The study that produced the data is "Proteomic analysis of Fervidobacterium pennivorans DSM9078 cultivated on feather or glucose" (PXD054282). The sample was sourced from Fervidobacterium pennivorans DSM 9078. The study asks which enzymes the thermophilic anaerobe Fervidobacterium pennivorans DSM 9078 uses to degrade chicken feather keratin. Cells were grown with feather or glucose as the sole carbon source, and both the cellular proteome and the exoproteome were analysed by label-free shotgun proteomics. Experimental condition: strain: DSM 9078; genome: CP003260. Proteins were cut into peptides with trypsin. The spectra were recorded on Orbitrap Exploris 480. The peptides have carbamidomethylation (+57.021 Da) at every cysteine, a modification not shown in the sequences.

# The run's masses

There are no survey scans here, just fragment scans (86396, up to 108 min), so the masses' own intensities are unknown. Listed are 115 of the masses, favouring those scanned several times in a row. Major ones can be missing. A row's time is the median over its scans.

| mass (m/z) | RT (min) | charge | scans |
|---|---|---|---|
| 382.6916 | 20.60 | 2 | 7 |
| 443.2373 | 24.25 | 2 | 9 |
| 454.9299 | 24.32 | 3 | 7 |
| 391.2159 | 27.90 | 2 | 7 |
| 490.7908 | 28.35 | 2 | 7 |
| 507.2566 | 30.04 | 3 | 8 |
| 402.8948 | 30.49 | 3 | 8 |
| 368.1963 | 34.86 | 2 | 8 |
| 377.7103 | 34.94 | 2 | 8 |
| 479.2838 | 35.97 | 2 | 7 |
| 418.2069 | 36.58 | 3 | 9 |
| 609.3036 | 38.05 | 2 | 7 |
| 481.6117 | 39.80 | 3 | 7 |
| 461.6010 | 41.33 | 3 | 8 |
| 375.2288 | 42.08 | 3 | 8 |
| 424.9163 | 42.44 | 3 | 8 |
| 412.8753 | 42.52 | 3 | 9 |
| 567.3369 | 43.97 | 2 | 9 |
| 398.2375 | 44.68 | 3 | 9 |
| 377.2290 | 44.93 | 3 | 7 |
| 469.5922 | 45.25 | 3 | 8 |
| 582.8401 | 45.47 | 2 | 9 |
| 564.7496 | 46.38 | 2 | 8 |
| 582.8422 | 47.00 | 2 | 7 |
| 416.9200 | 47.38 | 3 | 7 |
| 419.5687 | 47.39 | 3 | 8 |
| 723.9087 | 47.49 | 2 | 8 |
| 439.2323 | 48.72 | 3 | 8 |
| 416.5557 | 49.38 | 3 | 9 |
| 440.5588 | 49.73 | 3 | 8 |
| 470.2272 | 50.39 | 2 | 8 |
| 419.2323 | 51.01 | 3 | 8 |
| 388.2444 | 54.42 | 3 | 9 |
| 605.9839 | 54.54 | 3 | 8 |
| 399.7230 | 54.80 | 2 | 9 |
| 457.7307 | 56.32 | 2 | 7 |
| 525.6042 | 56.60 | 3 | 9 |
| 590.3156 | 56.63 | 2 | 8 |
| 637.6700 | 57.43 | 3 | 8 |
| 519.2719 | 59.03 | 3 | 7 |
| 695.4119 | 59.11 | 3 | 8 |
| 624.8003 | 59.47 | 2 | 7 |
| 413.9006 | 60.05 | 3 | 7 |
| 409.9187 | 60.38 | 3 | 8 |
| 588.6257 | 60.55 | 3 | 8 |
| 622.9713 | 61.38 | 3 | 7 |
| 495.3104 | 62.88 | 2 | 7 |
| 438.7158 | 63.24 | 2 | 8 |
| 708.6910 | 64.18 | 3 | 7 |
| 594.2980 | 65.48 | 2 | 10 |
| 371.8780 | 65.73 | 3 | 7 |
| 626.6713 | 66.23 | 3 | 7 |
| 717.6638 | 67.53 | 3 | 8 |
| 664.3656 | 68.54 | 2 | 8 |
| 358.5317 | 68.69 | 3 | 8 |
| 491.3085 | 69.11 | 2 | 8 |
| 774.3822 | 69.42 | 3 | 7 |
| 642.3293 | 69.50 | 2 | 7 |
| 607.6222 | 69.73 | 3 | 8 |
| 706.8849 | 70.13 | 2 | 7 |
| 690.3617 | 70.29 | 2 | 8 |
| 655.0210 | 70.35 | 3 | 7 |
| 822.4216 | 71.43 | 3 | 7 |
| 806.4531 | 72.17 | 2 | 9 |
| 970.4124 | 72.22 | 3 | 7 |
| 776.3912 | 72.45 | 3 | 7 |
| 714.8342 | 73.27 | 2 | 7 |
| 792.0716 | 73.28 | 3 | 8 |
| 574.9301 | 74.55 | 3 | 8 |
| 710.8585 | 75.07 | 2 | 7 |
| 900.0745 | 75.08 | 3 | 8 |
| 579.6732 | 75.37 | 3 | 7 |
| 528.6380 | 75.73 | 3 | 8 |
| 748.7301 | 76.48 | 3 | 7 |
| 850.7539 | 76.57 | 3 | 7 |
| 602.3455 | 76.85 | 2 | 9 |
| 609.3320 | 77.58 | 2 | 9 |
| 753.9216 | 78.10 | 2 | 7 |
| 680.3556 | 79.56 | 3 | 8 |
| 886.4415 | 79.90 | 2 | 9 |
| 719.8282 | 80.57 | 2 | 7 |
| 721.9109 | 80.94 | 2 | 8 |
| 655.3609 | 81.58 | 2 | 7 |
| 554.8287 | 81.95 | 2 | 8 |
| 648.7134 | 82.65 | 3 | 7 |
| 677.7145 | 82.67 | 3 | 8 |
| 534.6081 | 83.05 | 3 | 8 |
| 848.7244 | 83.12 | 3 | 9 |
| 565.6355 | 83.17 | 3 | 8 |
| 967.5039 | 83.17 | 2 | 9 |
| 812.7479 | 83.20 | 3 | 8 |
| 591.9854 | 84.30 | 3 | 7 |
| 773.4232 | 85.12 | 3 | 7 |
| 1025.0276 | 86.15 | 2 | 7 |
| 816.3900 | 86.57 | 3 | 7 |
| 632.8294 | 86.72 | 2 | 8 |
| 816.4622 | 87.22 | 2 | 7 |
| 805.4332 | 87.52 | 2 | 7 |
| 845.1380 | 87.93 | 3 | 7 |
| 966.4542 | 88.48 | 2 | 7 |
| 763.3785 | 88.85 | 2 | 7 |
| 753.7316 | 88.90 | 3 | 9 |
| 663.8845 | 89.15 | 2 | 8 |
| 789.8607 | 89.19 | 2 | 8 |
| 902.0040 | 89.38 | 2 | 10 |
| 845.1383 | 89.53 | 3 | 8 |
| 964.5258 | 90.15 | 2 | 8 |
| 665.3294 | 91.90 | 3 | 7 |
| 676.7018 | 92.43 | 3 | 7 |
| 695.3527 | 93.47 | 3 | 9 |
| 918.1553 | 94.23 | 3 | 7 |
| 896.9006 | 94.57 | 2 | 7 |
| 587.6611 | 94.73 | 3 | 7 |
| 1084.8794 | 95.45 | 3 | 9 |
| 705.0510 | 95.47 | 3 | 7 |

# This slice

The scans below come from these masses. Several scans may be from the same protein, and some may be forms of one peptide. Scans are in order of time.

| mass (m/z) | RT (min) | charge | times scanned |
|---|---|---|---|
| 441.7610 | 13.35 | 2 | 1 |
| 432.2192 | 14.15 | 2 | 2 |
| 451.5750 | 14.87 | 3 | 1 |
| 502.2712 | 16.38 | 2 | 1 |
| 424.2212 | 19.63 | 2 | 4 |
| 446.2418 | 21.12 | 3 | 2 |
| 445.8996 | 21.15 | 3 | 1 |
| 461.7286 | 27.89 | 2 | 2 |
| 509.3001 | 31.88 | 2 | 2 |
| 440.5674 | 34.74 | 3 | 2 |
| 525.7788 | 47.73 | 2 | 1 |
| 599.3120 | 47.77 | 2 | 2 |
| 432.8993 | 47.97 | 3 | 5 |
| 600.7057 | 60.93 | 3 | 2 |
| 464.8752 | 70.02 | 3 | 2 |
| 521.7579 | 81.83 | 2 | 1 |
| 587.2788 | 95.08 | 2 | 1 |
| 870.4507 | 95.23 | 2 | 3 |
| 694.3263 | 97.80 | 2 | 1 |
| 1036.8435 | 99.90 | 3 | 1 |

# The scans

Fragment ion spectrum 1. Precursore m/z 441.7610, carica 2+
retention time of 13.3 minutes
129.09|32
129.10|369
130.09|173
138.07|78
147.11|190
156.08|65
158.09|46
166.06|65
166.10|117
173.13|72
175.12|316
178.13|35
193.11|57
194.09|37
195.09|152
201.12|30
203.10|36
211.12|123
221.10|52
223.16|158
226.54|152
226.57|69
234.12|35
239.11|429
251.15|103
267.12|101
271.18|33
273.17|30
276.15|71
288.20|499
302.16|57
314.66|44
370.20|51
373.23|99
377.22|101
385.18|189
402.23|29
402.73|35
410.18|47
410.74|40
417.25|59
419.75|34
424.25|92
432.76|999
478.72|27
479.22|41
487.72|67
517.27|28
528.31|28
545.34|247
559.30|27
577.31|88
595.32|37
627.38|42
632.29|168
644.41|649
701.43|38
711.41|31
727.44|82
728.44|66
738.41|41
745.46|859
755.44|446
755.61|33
Potential peptides: {"HTVKELR": "firm"}
From: Pyruvate synthase subunit PorA (Ferpe_1201, H9UCP6)
Annotation:
* 175.12 = y_1
* 288.20 = y_2
* 417.25 = y_3
* 545.34 = y_4
* 273.17 = y_4 2+
* 644.41 = y_5
* 745.46 = y_6
* 373.23 = y_6 2+
* 239.11 = b_2
* 595.32 = b_5
* 158.09 = y_1-NH3
* 271.18 = y_2-NH3
* 528.31 = y_4-NH3
* 627.38 = y_5-NH3
* 727.44 = y_6-H2O
* 221.10 = b_2-H2O
* 577.31 = b_5-H2O
* 211.12 = a_2
* 432.76 = precursor-H2O 2+
* 173.13 = internal TV-CO
* 201.12 = internal TV

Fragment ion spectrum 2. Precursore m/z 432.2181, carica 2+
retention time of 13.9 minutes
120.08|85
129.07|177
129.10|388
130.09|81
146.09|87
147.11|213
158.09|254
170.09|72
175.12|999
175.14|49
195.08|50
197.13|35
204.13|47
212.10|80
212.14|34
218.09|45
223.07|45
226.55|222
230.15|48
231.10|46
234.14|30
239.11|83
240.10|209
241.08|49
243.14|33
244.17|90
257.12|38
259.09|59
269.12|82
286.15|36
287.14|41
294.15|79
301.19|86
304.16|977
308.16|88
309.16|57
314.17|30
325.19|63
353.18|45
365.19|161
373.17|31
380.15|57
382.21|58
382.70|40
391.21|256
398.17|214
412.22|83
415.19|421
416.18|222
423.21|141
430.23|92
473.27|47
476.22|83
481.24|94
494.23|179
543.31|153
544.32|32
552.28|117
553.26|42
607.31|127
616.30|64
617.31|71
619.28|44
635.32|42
Potential peptides: {"QQIEAM[Oxidation]K": "firm"}
From: Pyruvate synthase subunit PorA (Ferpe_1201, H9UCP6)
Annotation:
* 147.11 = y_1
* 294.15 = y_2
* 365.19 = y_3
* 494.23 = y_4
* 607.31 = y_5
* 304.16 = y_5 2+
* 257.12 = b_2
* 129.10 = y_1-H2O
* 130.09 = y_1-NH3
* 230.15 = y_2-CH4SO
* 301.19 = y_3-CH4SO
* 430.23 = y_4-CH4SO
* 476.22 = y_4-H2O
* 543.31 = y_5-CH4SO
* 239.11 = b_2-H2O
* 240.10 = b_2-NH3
* 353.18 = b_3-NH3
* 481.24 = b_4-H2O
* 552.28 = b_5-H2O
* 553.26 = b_5-NH3
* 423.21 = precursor-H2O 2+
* 314.17 = internal IEA

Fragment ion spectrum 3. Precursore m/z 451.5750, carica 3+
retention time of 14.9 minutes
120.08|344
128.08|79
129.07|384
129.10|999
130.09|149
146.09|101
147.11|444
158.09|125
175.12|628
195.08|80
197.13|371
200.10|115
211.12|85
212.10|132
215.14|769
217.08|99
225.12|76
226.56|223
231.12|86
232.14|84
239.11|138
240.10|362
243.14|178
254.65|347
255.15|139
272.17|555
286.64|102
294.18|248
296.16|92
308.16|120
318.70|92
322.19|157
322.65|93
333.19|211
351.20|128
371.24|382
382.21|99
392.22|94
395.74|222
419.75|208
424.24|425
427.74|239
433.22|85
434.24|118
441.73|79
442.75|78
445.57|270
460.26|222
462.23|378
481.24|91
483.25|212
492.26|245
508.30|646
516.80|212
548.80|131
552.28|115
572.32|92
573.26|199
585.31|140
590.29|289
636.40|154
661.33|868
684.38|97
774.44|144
Potential peptides: {"QQIEAM[Oxidation]KHVPR": "firm"}
From: Pyruvate synthase subunit PorA (Ferpe_1201, H9UCP6)
Annotation:
* 175.12 = y_1
* 272.17 = y_2
* 371.24 = y_3
* 508.30 = y_4
* 254.65 = y_4 2+
* 318.70 = y_5 2+
* 392.22 = y_6 2+
* 427.74 = y_7 2+
* 492.26 = y_8 2+
* 548.80 = y_9 2+
* 158.09 = y_1-NH3
* 395.74 = y_7-CH4SO 2+
* 460.26 = y_8-CH4SO 2+
* 483.25 = y_8-H2O 2+
* 516.80 = y_9-CH4SO 2+
* 239.11 = b_2-H2O
* 240.10 = b_2-NH3
* 481.24 = b_4-H2O
* 552.28 = b_5-H2O
* 445.57 = precursor-H2O 3+
Likely interfering peptide: EIAQETGR/2 at m/z 452.23, with y_2 232.14, b_2 243.14, y_3 333.19, y_4 462.23, y_5 590.29, y_6 661.33

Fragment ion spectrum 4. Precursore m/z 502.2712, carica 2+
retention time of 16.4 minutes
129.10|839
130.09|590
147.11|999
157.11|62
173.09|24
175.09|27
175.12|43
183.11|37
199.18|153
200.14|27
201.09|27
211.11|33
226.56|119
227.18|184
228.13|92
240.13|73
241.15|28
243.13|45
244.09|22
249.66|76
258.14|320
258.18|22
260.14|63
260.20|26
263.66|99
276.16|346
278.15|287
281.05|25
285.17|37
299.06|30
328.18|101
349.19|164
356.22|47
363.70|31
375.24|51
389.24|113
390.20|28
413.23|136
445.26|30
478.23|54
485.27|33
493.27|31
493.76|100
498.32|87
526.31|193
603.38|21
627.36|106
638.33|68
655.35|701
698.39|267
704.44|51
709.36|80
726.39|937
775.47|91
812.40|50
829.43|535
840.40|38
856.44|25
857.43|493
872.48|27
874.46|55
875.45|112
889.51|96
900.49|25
Potential peptides: {"RQQIEAMK": "firm"}
From: Pyruvate synthase subunit PorA (Ferpe_1201, H9UCP6)
Annotation:
* 147.11 = y_1
* 278.15 = y_2
* 349.19 = y_3
* 478.23 = y_4
* 285.17 = b_2
* 413.23 = b_3
* 526.31 = b_4
* 263.66 = b_4 2+
* 655.35 = b_5
* 328.18 = b_5 2+
* 726.39 = b_6
* 363.70 = b_6 2+
* 857.43 = b_7
* 129.10 = y_1-H2O
* 130.09 = y_1-NH3
* 260.14 = y_2-H2O
* 638.33 = b_5-NH3
* 709.36 = b_6-NH3
* 840.40 = b_7-NH3
* 498.32 = a_4
* 627.36 = a_5
* 698.39 = a_6
* 829.43 = a_7
* 493.27 = precursor-H2O 2+
* 493.76 = precursor-NH3 2+
* 173.09 = internal EA-CO
* 201.09 = internal EA
* 243.13 = internal IE

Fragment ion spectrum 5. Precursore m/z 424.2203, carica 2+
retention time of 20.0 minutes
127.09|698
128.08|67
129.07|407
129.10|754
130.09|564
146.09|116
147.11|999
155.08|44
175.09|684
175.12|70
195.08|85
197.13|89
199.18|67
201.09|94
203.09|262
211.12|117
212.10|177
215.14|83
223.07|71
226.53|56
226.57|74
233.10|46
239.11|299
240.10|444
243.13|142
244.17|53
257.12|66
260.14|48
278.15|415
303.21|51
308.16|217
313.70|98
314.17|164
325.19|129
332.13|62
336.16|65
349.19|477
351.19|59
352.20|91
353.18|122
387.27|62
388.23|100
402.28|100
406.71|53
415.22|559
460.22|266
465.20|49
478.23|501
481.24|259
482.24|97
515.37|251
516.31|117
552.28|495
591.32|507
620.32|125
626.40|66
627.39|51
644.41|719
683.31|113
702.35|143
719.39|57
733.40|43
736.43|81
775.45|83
Compared with scan 2, this peptide measures about 16.00 Da lighter. Recurring here: that scan's b_2 and y_1. Shifted by that mass: scan 2's y_2 to 278.15, y_3 to 349.19, y_4 to 478.23, y_5 to 591.32.
Potential peptides: {"QQIEAMK": "firm"}
From: Pyruvate synthase subunit PorA (Ferpe_1201, H9UCP6)
Annotation:
* 147.11 = y_1
* 278.15 = y_2
* 349.19 = y_3
* 478.23 = y_4
* 591.32 = y_5
* 257.12 = b_2
* 129.10 = y_1-H2O
* 130.09 = y_1-NH3
* 260.14 = y_2-H2O
* 460.22 = y_4-H2O
* 702.35 = y_6-NH3
* 351.19 = y_6-H2O 2+
* 239.11 = b_2-H2O
* 240.10 = b_2-NH3
* 352.20 = b_3-H2O
* 353.18 = b_3-NH3
* 481.24 = b_4-H2O
* 552.28 = b_5-H2O
* 683.31 = b_6-H2O
* 415.22 = precursor-H2O 2+
* 201.09 = internal EA
* 215.14 = internal IE-CO
* 243.13 = internal IE
Likely interfering peptide: AMELVRK/2 at m/z 423.75, with b_2 203.09, y_2 303.21, b_3 332.13, y_3 402.28, y_4 515.37, y_5 644.41, y_6 775.45

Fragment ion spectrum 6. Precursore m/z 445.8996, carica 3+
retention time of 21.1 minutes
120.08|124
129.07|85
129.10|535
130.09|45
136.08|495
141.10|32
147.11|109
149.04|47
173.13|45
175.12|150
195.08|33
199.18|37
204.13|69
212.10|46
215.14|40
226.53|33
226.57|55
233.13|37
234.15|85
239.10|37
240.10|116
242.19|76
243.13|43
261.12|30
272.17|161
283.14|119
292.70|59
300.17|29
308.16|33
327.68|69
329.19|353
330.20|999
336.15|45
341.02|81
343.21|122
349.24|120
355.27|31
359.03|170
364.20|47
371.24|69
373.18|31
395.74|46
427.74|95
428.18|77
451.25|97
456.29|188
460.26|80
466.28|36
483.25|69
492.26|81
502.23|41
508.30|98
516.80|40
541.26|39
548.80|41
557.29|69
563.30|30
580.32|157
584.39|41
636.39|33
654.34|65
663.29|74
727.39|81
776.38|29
Relative to scan 3, this peptide measures about 17.03 Da lighter. Recurring here: scan 3's y_1, y_2, y_3, y_4, y_7 2+, y_8 2+ and y_9 2+.
Potential peptides: {"[Gln->pyro-Glu]-QQIEAM[Oxidation]KHVPR": "firm"}
From: Pyruvate synthase subunit PorA (Ferpe_1201, H9UCP6)
Annotation:
* 175.12 = y_1
* 272.17 = y_2
* 371.24 = y_3
* 508.30 = y_4
* 636.39 = y_5
* 427.74 = y_7 2+
* 492.26 = y_8 2+
* 548.80 = y_9 2+
* 240.10 = b_2
* 395.74 = y_7-CH4SO 2+
* 460.26 = y_8-CH4SO 2+
* 483.25 = y_8-H2O 2+
* 336.15 = b_3-NH3
* 212.10 = a_2

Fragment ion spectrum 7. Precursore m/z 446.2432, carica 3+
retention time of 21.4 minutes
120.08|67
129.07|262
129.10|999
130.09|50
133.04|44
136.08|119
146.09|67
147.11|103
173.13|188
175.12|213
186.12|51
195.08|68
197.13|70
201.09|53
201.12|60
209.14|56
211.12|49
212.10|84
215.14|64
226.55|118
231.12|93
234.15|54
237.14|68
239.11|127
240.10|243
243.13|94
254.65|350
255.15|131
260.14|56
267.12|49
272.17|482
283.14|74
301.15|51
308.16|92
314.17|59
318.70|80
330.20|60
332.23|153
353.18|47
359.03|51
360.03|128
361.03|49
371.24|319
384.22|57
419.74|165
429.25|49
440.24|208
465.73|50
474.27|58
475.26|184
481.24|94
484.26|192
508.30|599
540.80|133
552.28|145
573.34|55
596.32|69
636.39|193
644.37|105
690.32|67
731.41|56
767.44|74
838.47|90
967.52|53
Relative to scan 3, the neutral mass is about 16.00 Da lighter. Recurring here: scan 3's y_1, y_2, y_3, y_4, y_4 2+ and y_5 2+. Moved by the same mass, divided by the ion's charge: that scan's y_6 2+ to 384.22, y_7 2+ to 419.74, y_8 2+ to 484.26, y_9 2+ to 540.80.
Potential peptides: {"QQIEAMKHVPR": "firm"}
From: Pyruvate synthase subunit PorA (Ferpe_1201, H9UCP6)
Annotation:
* 175.12 = y_1
* 272.17 = y_2
* 371.24 = y_3
* 186.12 = y_3 2+
* 508.30 = y_4
* 254.65 = y_4 2+
* 636.39 = y_5
* 318.70 = y_5 2+
* 767.44 = y_6
* 384.22 = y_6 2+
* 838.47 = y_7
* 419.74 = y_7 2+
* 967.52 = y_8
* 484.26 = y_8 2+
* 540.80 = y_9 2+
* 475.26 = y_8-H2O 2+
* 596.32 = y_10-NH3 2+
* 239.11 = b_2-H2O
* 240.10 = b_2-NH3
* 353.18 = b_3-NH3
* 481.24 = b_4-H2O
* 552.28 = b_5-H2O
* 440.24 = precursor-H2O 3+
* 197.13 = internal VP
* 201.09 = internal EA
* 209.14 = internal HV-CO
* 215.14 = internal IE-CO
* 237.14 = internal HV
* 243.13 = internal IE
* 260.14 = internal MK
* 314.17 = internal IEA

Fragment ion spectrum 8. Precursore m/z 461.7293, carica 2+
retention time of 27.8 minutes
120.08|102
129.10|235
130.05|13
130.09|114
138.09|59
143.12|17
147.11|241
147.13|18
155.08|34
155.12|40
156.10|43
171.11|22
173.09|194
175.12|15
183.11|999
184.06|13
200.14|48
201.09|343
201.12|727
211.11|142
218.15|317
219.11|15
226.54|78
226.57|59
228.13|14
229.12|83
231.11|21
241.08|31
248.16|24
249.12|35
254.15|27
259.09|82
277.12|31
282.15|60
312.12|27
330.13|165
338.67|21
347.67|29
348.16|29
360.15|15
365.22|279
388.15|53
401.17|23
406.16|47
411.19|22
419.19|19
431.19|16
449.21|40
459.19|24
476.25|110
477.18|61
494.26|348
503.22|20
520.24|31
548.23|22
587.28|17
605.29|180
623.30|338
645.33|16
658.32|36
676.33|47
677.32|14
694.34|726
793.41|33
Potential peptides: {"EVAEEFAK": "firm"}
From: Pyruvate synthase subunit PorA (Ferpe_1201, H9UCP6)
Annotation:
* 147.11 = y_1
* 218.15 = y_2
* 365.22 = y_3
* 494.26 = y_4
* 623.30 = y_5
* 694.34 = y_6
* 347.67 = y_6 2+
* 793.41 = y_7
* 229.12 = b_2
* 129.10 = y_1-H2O
* 130.09 = y_1-NH3
* 200.14 = y_2-H2O
* 476.25 = y_4-H2O
* 605.29 = y_5-H2O
* 676.33 = y_6-H2O
* 338.67 = y_6-H2O 2+
* 211.11 = b_2-H2O
* 282.15 = b_3-H2O
* 411.19 = b_4-H2O
* 201.12 = a_2
* 143.12 = internal VA-CO
* 171.11 = internal VA
* 173.09 = internal AE-CO
* 201.09 = internal AE
* 219.11 = internal FA
* 241.08 = internal EE-H2O
* 249.12 = internal EF-CO
* 259.09 = internal EE
* 277.12 = internal EF
* 312.12 = internal AEE-H2O
* 330.13 = internal AEE
* 388.15 = internal EEF-H2O
* 406.16 = internal EEF
* 120.08 = Imm-F

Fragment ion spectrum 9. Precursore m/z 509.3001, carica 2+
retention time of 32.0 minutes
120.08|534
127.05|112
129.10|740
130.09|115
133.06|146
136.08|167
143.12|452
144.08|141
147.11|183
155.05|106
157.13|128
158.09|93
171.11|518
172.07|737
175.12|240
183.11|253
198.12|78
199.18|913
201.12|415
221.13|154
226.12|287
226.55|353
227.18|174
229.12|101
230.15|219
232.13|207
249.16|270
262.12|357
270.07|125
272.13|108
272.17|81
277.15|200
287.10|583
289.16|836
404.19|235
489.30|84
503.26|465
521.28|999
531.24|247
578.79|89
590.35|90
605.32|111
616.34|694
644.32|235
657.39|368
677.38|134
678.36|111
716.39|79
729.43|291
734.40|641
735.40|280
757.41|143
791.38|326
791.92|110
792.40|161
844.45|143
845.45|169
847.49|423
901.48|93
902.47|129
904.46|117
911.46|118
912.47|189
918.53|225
Potential peptides: {"VALGSTAGTIK": "firm"}
From: Pyruvate synthase subunit PorA (Ferpe_1201, H9UCP6)
Annotation:
* 147.11 = y_1
* 489.30 = y_5
* 590.35 = y_6
* 677.38 = y_7
* 734.40 = y_8
* 847.49 = y_9
* 918.53 = y_10
* 171.11 = b_2
* 129.10 = y_1-H2O
* 130.09 = y_1-NH3
* 716.39 = y_8-H2O
* 143.12 = a_2

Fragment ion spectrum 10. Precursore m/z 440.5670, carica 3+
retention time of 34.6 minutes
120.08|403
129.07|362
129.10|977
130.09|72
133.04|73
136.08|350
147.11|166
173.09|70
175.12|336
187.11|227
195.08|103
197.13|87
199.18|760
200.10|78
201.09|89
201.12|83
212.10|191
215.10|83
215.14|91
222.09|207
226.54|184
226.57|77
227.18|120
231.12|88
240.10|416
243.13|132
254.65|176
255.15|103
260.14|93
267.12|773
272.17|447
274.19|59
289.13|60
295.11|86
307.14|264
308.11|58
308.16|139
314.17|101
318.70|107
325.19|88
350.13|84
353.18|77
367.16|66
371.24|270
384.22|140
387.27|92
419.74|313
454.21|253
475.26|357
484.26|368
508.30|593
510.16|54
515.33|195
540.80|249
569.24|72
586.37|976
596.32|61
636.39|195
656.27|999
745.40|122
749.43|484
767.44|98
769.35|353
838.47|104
Relative to scan 6, the neutral mass is about 16.00 Da lighter. Shared peaks include scan 6's b_2, y_1, y_2, y_3, y_4 and y_5. Moved by the same mass, divided by the ion's charge: scan 6's y_7 2+ to 419.74, y_8 2+ to 484.26, y_9 2+ to 540.80.
Potential peptides: {"[Gln->pyro-Glu]-QQIEAMKHVPR": "firm"}
From: Pyruvate synthase subunit PorA (Ferpe_1201, H9UCP6)
Annotation:
* 175.12 = y_1
* 272.17 = y_2
* 371.24 = y_3
* 508.30 = y_4
* 254.65 = y_4 2+
* 636.39 = y_5
* 318.70 = y_5 2+
* 767.44 = y_6
* 384.22 = y_6 2+
* 838.47 = y_7
* 419.74 = y_7 2+
* 484.26 = y_8 2+
* 540.80 = y_9 2+
* 240.10 = b_2
* 353.18 = b_3
* 475.26 = y_8-H2O 2+
* 596.32 = y_10-NH3 2+
* 212.10 = a_2
* 325.19 = a_3
* 314.17 = internal IEA

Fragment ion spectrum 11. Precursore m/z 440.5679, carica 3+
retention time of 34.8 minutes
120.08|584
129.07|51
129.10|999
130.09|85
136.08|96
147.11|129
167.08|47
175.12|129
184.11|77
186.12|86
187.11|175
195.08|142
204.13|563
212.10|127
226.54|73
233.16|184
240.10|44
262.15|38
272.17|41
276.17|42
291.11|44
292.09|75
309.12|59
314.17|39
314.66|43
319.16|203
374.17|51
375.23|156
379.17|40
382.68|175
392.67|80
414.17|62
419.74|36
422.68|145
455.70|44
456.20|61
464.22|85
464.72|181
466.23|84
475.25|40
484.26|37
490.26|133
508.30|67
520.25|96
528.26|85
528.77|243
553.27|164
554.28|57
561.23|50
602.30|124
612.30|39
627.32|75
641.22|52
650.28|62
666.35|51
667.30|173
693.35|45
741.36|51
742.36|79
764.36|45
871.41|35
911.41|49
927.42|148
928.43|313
Same precursor as scan 10 and at about the same time. The peaks in common include scan 10's b_2, y_1, y_2, y_4, y_7 2+ and y_8 2+.
Potential peptides: {"[Gln->pyro-Glu]-QQIEAMKHVPR": "good"}
From: Pyruvate synthase subunit PorA (Ferpe_1201, H9UCP6)
Annotation:
* 175.12 = y_1
* 272.17 = y_2
* 186.12 = y_3 2+
* 508.30 = y_4
* 419.74 = y_7 2+
* 484.26 = y_8 2+
* 240.10 = b_2
* 553.27 = b_5
* 475.25 = y_8-H2O 2+
* 466.23 = b_8-H2O 2+
* 212.10 = a_2

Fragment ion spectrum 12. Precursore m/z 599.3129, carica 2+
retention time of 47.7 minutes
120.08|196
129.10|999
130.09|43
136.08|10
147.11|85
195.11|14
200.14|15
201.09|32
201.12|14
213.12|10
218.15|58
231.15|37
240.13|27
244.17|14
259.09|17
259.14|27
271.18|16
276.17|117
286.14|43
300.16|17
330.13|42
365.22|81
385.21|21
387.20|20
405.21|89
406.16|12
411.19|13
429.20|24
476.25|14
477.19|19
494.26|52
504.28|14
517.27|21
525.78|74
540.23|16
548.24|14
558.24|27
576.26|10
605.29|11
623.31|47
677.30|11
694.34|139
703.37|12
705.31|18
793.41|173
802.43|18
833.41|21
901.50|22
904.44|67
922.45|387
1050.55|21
Compared with scan 8, the neutral mass is about 275.17 Da heavier. The peaks in common include that scan's y_1, y_2, y_3, y_4, y_5, y_6 and y_7. Shifted by that mass: scan 8's b_2 to 504.28 (b_4 here).
Potential peptides: {"FKEVAEEFAK": "firm"}
From: Pyruvate synthase subunit PorA (Ferpe_1201, H9UCP6)
Annotation:
* 147.11 = y_1
* 218.15 = y_2
* 365.22 = y_3
* 494.26 = y_4
* 623.31 = y_5
* 694.34 = y_6
* 793.41 = y_7
* 922.45 = y_8
* 1050.55 = y_9
* 525.78 = y_9 2+
* 276.17 = b_2
* 405.21 = b_3
* 504.28 = b_4
* 833.41 = b_7
* 129.10 = y_1-H2O
* 130.09 = y_1-NH3
* 200.14 = y_2-H2O
* 201.12 = y_2-NH3
* 605.29 = y_5-H2O
* 904.44 = y_8-H2O
* 517.27 = y_9-NH3 2+
* 259.14 = b_2-NH3
* 387.20 = b_3-H2O
* 201.09 = internal AE
* 259.09 = internal EE
* 300.16 = internal EVA
* 330.13 = internal AEE
* 406.16 = internal EEF
* 429.20 = internal EVAE
* 120.08 = Imm-F

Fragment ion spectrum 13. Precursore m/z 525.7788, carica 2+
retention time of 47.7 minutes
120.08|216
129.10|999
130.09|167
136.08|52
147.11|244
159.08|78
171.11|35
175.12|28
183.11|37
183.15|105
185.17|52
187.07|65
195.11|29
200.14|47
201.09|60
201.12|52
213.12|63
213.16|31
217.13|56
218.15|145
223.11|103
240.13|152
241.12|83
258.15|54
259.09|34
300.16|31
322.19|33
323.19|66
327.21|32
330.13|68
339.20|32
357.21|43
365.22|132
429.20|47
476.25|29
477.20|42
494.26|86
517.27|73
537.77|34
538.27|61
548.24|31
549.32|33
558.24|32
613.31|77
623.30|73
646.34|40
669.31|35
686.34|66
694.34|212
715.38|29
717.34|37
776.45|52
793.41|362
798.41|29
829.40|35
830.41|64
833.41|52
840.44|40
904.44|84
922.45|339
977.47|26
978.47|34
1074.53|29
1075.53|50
Compared with scan 8, this peptide measures about 128.10 Da heavier. Shared peaks include that scan's y_1, y_2, y_3, y_4, y_5, y_6 and y_7. Shifted by that mass: that scan's b_2 to 357.21 (b_3 here).
Potential peptides: {"KEVAEEFAK": "firm"}
From: Pyruvate synthase subunit PorA (Ferpe_1201, H9UCP6)
Annotation:
* 147.11 = y_1
* 218.15 = y_2
* 365.22 = y_3
* 494.26 = y_4
* 623.30 = y_5
* 694.34 = y_6
* 793.41 = y_7
* 922.45 = y_8
* 258.15 = b_2
* 357.21 = b_3
* 686.34 = b_6
* 833.41 = b_7
* 904.44 = b_8
* 129.10 = y_1-H2O
* 130.09 = y_1-NH3
* 200.14 = y_2-H2O
* 201.12 = y_2-NH3
* 476.25 = y_4-H2O
* 240.13 = b_2-H2O
* 241.12 = b_2-NH3
* 339.20 = b_3-H2O
* 669.31 = b_6-NH3
* 517.27 = precursor-NH3 2+
* 171.11 = internal VA
* 201.09 = internal AE
* 259.09 = internal EE
* 300.16 = internal EVA
* 330.13 = internal AEE
* 429.20 = internal EVAE
* 120.08 = Imm-F

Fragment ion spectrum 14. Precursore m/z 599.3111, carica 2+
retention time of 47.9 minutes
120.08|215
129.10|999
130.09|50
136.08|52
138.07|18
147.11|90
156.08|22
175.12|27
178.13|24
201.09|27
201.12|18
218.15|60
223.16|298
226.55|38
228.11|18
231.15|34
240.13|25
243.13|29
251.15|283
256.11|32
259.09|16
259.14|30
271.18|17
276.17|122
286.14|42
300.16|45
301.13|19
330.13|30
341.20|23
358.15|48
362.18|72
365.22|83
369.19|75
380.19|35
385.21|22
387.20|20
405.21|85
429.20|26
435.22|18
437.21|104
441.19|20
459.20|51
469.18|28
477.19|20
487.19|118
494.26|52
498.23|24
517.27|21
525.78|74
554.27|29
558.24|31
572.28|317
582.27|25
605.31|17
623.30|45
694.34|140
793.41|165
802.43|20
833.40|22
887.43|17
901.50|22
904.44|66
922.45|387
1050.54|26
Same precursor as scan 12 and at about the same time. Recurring here: that scan's y_3, y_4, y_5, y_6, y_7, y_8, y_9 and y_9 2+.
Potential peptides: {"FKEVAEEFAK": "firm"}
From: Pyruvate synthase subunit PorA (Ferpe_1201, H9UCP6)
Annotation:
* 147.11 = y_1
* 218.15 = y_2
* 365.22 = y_3
* 494.26 = y_4
* 623.30 = y_5
* 694.34 = y_6
* 793.41 = y_7
* 922.45 = y_8
* 1050.54 = y_9
* 525.78 = y_9 2+
* 276.17 = b_2
* 405.21 = b_3
* 833.40 = b_7
* 129.10 = y_1-H2O
* 130.09 = y_1-NH3
* 201.12 = y_2-NH3
* 904.44 = y_8-H2O
* 517.27 = y_9-NH3 2+
* 259.14 = b_2-NH3
* 387.20 = b_3-H2O
* 300.16 = internal EVA
* 330.13 = internal AEE
* 429.20 = internal EVAE
* 120.08 = Imm-F

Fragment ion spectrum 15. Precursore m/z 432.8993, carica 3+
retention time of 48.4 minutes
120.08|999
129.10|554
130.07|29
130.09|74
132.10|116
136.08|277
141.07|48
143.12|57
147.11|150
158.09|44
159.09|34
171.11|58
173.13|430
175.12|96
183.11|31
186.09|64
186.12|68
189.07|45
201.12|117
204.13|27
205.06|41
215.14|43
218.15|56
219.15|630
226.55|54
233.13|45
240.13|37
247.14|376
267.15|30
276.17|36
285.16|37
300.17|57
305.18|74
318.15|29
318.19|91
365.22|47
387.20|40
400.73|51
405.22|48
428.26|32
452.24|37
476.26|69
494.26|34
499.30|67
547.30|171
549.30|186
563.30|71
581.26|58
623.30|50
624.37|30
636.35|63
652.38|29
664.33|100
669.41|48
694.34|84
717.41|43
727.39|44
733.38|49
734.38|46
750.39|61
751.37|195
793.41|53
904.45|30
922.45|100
Compared with scan 12, this peptide measures about 99.06 Da heavier. Shared peaks include scan 12's y_1, y_2, y_3, y_4, y_5, y_6, y_7 and y_8.
Potential peptides: {"VFKEVAEEFAK": "firm"}
From: Pyruvate synthase subunit PorA (Ferpe_1201, H9UCP6)
Annotation:
* 147.11 = y_1
* 218.15 = y_2
* 365.22 = y_3
* 183.11 = y_3 2+
* 494.26 = y_4
* 623.30 = y_5
* 694.34 = y_6
* 793.41 = y_7
* 922.45 = y_8
* 247.14 = b_2
* 129.10 = y_1-H2O
* 130.09 = y_1-NH3
* 201.12 = y_2-NH3
* 904.45 = y_8-H2O
* 219.15 = a_2
* 143.12 = internal VA-CO
* 171.11 = internal VA
* 276.17 = internal FK
* 120.08 = Imm-F

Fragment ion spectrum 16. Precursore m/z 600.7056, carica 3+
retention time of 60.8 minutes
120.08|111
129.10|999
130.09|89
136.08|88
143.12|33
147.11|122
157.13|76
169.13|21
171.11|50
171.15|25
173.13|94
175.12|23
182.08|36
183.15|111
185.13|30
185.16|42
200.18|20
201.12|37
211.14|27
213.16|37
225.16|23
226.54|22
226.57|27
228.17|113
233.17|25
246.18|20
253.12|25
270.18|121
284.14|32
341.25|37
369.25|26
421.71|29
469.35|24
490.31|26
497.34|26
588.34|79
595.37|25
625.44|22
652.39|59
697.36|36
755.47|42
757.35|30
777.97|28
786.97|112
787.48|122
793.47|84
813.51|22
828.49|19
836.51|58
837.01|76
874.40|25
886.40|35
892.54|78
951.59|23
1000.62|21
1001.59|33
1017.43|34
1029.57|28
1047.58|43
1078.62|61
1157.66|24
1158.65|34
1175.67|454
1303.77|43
Potential peptides: {"KVGLVKPWVFRPFVK": "firm"}
From: Pyruvate synthase subunit PorA (Ferpe_1201, H9UCP6)
Annotation:
* 147.11 = y_1
* 246.18 = y_2
* 793.47 = y_6
* 892.54 = y_7
* 1078.62 = y_8
* 1175.67 = y_9
* 588.34 = y_9 2+
* 1303.77 = y_10
* 652.39 = y_10 2+
* 786.97 = y_13 2+
* 836.51 = y_14 2+
* 228.17 = b_2
* 497.34 = b_5
* 625.44 = b_6
* 777.97 = b_13 2+
* 129.10 = y_1-H2O
* 130.09 = y_1-NH3
* 1158.65 = y_9-NH3
* 211.14 = b_2-NH3
* 200.18 = a_2
* 469.35 = a_5
* 270.18 = internal VGL
* 341.25 = internal LVK
* 369.25 = internal VGLV
* 120.08 = Imm-F
* 787.48 = y_13 2+ M+1
* 837.01 = y_14 2+ M+1

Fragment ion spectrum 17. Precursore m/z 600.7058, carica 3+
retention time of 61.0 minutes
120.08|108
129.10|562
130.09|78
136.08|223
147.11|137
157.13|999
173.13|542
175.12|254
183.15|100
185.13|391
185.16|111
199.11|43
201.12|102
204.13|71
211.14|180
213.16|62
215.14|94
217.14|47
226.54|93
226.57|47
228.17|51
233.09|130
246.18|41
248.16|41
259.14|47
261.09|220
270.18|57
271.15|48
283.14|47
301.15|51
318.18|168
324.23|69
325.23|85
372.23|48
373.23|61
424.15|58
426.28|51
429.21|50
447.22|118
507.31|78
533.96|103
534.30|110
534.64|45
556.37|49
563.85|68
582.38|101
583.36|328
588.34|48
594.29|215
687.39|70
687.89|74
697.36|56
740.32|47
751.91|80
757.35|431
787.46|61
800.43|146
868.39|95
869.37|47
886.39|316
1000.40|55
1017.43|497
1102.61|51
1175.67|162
Same precursor as scan 16 and at about the same time. Shared peaks include that scan's b_2, y_1, y_2, y_9 and y_9 2+.
Potential peptides: {"KVGLVKPWVFRPFVK": "good"}
From: Pyruvate synthase subunit PorA (Ferpe_1201, H9UCP6)
Annotation:
* 147.11 = y_1
* 246.18 = y_2
* 1175.67 = y_9
* 588.34 = y_9 2+
* 228.17 = b_2
* 129.10 = y_1-H2O
* 130.09 = y_1-NH3
* 211.14 = b_2-NH3
* 120.08 = Imm-F
Likely interfering peptide: AIMEYFENGK/2 at m/z 601.28, with b_2 185.13, y_2 204.13, y_3 318.18, y_4 447.22, y_5 594.29, y_6 757.35, y_7 886.39, y_8 1017.43

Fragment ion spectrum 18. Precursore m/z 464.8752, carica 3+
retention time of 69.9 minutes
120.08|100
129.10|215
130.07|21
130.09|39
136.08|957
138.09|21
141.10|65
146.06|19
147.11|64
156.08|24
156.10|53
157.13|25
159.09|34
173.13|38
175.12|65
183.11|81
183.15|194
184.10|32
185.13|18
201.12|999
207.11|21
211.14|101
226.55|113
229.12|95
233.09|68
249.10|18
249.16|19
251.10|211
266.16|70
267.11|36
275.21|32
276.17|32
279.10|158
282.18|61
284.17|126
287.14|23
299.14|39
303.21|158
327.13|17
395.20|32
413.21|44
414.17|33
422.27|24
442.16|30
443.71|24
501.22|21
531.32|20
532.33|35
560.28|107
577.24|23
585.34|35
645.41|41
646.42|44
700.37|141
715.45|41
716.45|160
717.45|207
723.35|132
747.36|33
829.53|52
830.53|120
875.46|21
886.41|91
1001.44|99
Potential peptides: {"DLYDYYFEHK": "firm"}
From: Pyruvate synthase subunit PorA (Ferpe_1201, H9UCP6)
Annotation:
* 147.11 = y_1
* 284.17 = y_2
* 413.21 = y_3
* 207.11 = y_3 2+
* 560.28 = y_4
* 723.35 = y_5
* 886.41 = y_6
* 443.71 = y_6 2+
* 1001.44 = y_7
* 501.22 = y_7 2+
* 229.12 = b_2
* 129.10 = y_1-H2O
* 130.09 = y_1-NH3
* 266.16 = y_2-H2O
* 395.20 = y_3-H2O
* 201.12 = a_2
* 249.10 = internal EH-H2O
* 251.10 = internal YD-CO
* 267.11 = internal EH
* 279.10 = internal YD
* 299.14 = internal YY-CO
* 327.13 = internal YY
* 442.16 = internal YDY
* 577.24 = internal YFEH
* 120.08 = Imm-F
* 136.08 = Imm-Y

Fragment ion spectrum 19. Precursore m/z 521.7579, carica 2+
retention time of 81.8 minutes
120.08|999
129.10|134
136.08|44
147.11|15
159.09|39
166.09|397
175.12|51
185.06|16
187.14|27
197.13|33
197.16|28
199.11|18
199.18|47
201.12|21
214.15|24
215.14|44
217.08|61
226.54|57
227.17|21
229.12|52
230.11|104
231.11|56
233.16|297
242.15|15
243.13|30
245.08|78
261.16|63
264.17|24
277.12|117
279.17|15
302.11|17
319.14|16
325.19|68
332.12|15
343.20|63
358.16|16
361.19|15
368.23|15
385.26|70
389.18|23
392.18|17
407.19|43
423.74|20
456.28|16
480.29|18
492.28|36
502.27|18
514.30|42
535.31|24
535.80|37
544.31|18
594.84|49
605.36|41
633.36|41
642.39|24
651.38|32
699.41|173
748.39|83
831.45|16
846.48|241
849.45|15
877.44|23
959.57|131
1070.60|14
Potential peptides: {"KYDLLDEF": "good"}
From: Pyruvate synthase subunit PorA (Ferpe_1201, H9UCP6)
Annotation:
* 166.09 = y_1
* 407.19 = b_3
* 633.36 = b_5
* 748.39 = b_6
* 277.12 = y_2-H2O
* 389.18 = b_3-H2O
* 502.27 = b_4-H2O
* 264.17 = a_2
* 605.36 = a_5
* 199.18 = internal LL-CO
* 201.12 = internal DL-CO
* 217.08 = internal DE-CO
* 227.17 = internal LL
* 229.12 = internal DL
* 245.08 = internal DE
* 358.16 = internal LDE
* 392.18 = internal YDL
* 120.08 = Imm-F
* 136.08 = Imm-Y

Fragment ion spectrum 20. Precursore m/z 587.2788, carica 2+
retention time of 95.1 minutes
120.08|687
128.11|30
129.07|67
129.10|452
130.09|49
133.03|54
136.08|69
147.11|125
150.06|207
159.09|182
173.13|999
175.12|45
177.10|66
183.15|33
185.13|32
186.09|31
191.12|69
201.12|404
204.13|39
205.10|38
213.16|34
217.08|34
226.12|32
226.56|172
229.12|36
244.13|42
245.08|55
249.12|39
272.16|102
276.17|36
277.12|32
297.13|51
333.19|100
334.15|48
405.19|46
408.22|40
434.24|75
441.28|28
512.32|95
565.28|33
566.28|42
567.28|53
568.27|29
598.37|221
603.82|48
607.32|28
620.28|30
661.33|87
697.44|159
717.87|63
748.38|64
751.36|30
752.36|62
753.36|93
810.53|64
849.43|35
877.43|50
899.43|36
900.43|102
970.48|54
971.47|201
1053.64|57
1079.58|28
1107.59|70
Potential peptides: {"KYDLLDEFM": "tentative"}
From: Pyruvate synthase subunit PorA (Ferpe_1201, H9UCP6), if the peptide is right
Annotation:
* 150.06 = y_1
* 297.13 = y_2
* 748.38 = b_6
* 877.43 = b_7
* 849.43 = a_7
* 120.08 = Imm-F
* 136.08 = Imm-Y

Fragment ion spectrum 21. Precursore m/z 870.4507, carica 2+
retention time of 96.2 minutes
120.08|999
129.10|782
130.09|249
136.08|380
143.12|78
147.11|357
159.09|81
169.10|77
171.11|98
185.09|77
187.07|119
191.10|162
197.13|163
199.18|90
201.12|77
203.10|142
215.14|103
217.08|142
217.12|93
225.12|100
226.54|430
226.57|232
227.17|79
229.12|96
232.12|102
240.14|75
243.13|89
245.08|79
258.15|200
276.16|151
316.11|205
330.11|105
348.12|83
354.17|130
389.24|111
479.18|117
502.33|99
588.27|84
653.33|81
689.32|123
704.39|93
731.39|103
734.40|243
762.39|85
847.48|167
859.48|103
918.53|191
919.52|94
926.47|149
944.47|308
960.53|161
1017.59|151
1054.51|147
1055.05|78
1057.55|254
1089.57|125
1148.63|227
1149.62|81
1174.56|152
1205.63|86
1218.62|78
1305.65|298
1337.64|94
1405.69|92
Against scan 9, this peptide measures about 722.30 Da heavier. The peaks in common include scan 9's y_1, y_8, y_9 and y_10.
Potential peptides: {"DAEYIMVALGSTAGTIK": "firm"}
From: Pyruvate synthase subunit PorA (Ferpe_1201, H9UCP6)
Annotation:
* 147.11 = y_1
* 734.40 = y_8
* 847.48 = y_9
* 918.53 = y_10
* 1017.59 = y_11
* 1148.63 = y_12
* 187.07 = b_2
* 316.11 = b_3
* 479.18 = b_4
* 129.10 = y_1-H2O
* 130.09 = y_1-NH3
* 240.14 = internal LGS-H2O
* 258.15 = internal LGS
* 136.08 = Imm-Y

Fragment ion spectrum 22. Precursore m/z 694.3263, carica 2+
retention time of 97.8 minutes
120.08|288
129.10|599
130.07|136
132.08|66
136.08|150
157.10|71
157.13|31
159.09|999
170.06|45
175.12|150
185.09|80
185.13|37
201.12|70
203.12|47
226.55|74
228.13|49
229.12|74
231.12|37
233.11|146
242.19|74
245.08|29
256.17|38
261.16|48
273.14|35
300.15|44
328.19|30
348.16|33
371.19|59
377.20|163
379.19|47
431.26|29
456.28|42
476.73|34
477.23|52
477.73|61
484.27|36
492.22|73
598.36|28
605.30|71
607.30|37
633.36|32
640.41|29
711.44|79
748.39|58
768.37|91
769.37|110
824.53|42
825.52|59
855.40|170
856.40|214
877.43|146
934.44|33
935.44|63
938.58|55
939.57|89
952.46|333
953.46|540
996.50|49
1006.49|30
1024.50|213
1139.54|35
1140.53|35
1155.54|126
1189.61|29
Potential peptides: {"KYDLLDEFMVD": "good"}
From: Pyruvate synthase subunit PorA (Ferpe_1201, H9UCP6)
Annotation:
* 233.11 = y_2
* 633.36 = b_5
* 748.39 = b_6
* 877.43 = b_7
* 1024.50 = b_8
* 1155.54 = b_9
* 1006.49 = b_8-H2O
* 379.19 = a_3
* 996.50 = a_8
* 120.08 = Imm-F
* 136.08 = Imm-Y

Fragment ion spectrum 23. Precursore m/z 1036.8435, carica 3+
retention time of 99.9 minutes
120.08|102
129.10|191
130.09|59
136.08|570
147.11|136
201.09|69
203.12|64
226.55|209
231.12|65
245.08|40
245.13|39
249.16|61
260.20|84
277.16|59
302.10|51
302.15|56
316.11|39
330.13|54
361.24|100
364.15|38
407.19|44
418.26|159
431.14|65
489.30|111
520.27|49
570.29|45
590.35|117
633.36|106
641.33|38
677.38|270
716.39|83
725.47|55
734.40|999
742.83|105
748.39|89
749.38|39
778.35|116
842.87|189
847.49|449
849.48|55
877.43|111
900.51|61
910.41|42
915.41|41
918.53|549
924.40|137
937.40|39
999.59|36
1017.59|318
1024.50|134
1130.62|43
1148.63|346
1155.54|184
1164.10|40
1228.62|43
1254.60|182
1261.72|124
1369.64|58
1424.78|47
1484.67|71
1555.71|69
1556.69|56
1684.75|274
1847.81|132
Against scan 21, the neutral mass is about 1368.62 Da heavier. Shared peaks include that scan's y_1, y_8, y_9, y_10, y_11 and y_12. Shifted by that mass: that scan's b_2 to 1555.71 (b_13 here), b_3 to 1684.75 (b_14 here), b_4 to 1847.81 (b_15 here).
Potential peptides: {"KYDLLDEFMVDDAEYIMVALGSTAGTIK": "firm"}
From: Pyruvate synthase subunit PorA (Ferpe_1201, H9UCP6)
Annotation:
* 147.11 = y_1
* 260.20 = y_2
* 361.24 = y_3
* 418.26 = y_4
* 489.30 = y_5
* 590.35 = y_6
* 677.38 = y_7
* 734.40 = y_8
* 847.49 = y_9
* 918.53 = y_10
* 1017.59 = y_11
* 1148.63 = y_12
* 1261.72 = y_13
* 1424.78 = y_14
* 407.19 = b_3
* 520.27 = b_4
* 633.36 = b_5
* 748.39 = b_6
* 877.43 = b_7
* 1024.50 = b_8
* 1155.54 = b_9
* 1254.60 = b_10
* 1369.64 = b_11
* 1484.67 = b_12
* 742.83 = b_12 2+
* 1555.71 = b_13
* 778.35 = b_13 2+
* 1684.75 = b_14
* 842.87 = b_14 2+
* 1847.81 = b_15
* 924.40 = b_15 2+
* 129.10 = y_1-H2O
* 130.09 = y_1-NH3
* 716.39 = y_8-H2O
* 900.51 = y_10-H2O
* 999.59 = y_11-H2O
* 1130.62 = y_12-H2O
* 915.41 = b_15-H2O 2+
* 201.09 = internal AE
* 203.12 = internal MV-CO
* 231.12 = internal MV
* 245.08 = internal DE
* 245.13 = internal IM
* 249.16 = internal YI-CO
* 277.16 = internal YI
* 302.10 = internal DDA
* 302.15 = internal MVA
* 316.11 = internal DAE
* 330.13 = internal VDD
* 364.15 = internal AEY
* 120.08 = Imm-F
* 136.08 = Imm-Y

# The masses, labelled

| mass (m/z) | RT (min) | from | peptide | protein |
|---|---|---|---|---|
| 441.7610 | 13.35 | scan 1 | HTVKELR | Pyruvate synthase subunit PorA (H9UCP6) |
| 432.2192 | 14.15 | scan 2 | QQIEAM[Oxidation]K | Pyruvate synthase subunit PorA (H9UCP6) |
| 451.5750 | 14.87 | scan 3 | QQIEAM[Oxidation]KHVPR | Pyruvate synthase subunit PorA (H9UCP6) |
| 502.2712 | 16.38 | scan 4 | RQQIEAMK | Pyruvate synthase subunit PorA (H9UCP6) |
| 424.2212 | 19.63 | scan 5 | QQIEAMK | Pyruvate synthase subunit PorA (H9UCP6) |
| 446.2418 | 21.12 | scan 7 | QQIEAMKHVPR | Pyruvate synthase subunit PorA (H9UCP6) |
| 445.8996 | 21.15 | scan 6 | [Gln->pyro-Glu]-QQIEAM[Oxidation]KHVPR | Pyruvate synthase subunit PorA (H9UCP6) |
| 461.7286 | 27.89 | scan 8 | EVAEEFAK | Pyruvate synthase subunit PorA (H9UCP6) |
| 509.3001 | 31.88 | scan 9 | VALGSTAGTIK | Pyruvate synthase subunit PorA (H9UCP6) |
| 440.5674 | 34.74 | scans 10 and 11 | [Gln->pyro-Glu]-QQIEAMKHVPR | Pyruvate synthase subunit PorA (H9UCP6) |
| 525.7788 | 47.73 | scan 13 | KEVAEEFAK | Pyruvate synthase subunit PorA (H9UCP6) |
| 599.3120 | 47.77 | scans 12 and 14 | FKEVAEEFAK | Pyruvate synthase subunit PorA (H9UCP6) |
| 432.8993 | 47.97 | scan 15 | VFKEVAEEFAK | Pyruvate synthase subunit PorA (H9UCP6) |
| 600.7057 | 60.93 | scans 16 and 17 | KVGLVKPWVFRPFVK | Pyruvate synthase subunit PorA (H9UCP6) |
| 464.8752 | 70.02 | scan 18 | DLYDYYFEHK | Pyruvate synthase subunit PorA (H9UCP6) |
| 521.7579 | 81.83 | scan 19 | KYDLLDEF | Pyruvate synthase subunit PorA (H9UCP6) |
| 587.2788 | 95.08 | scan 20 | KYDLLDEFM (only a guess) | Pyruvate synthase subunit PorA (H9UCP6), if the peptide is right |
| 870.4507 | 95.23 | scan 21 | DAEYIMVALGSTAGTIK | Pyruvate synthase subunit PorA (H9UCP6) |
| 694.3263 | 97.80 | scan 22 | KYDLLDEFMVD | Pyruvate synthase subunit PorA (H9UCP6) |
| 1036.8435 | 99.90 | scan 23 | KYDLLDEFMVDDAEYIMVALGSTAGTIK | Pyruvate synthase subunit PorA (H9UCP6) |

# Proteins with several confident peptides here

- Scans 1, 2, 3, 4, 5, 6, 7, 8, 9, 10, 11, 12, 13, 14, 15, 16, 17, 18, 19, 21, 22 and 23: 15 peptides of Pyruvate synthase subunit PorA (Ferpe_1201, H9UCP6). These scans cover residues 213-245, 250-284 and 289-303 of its 389 residues. Scan 20 may belong here too.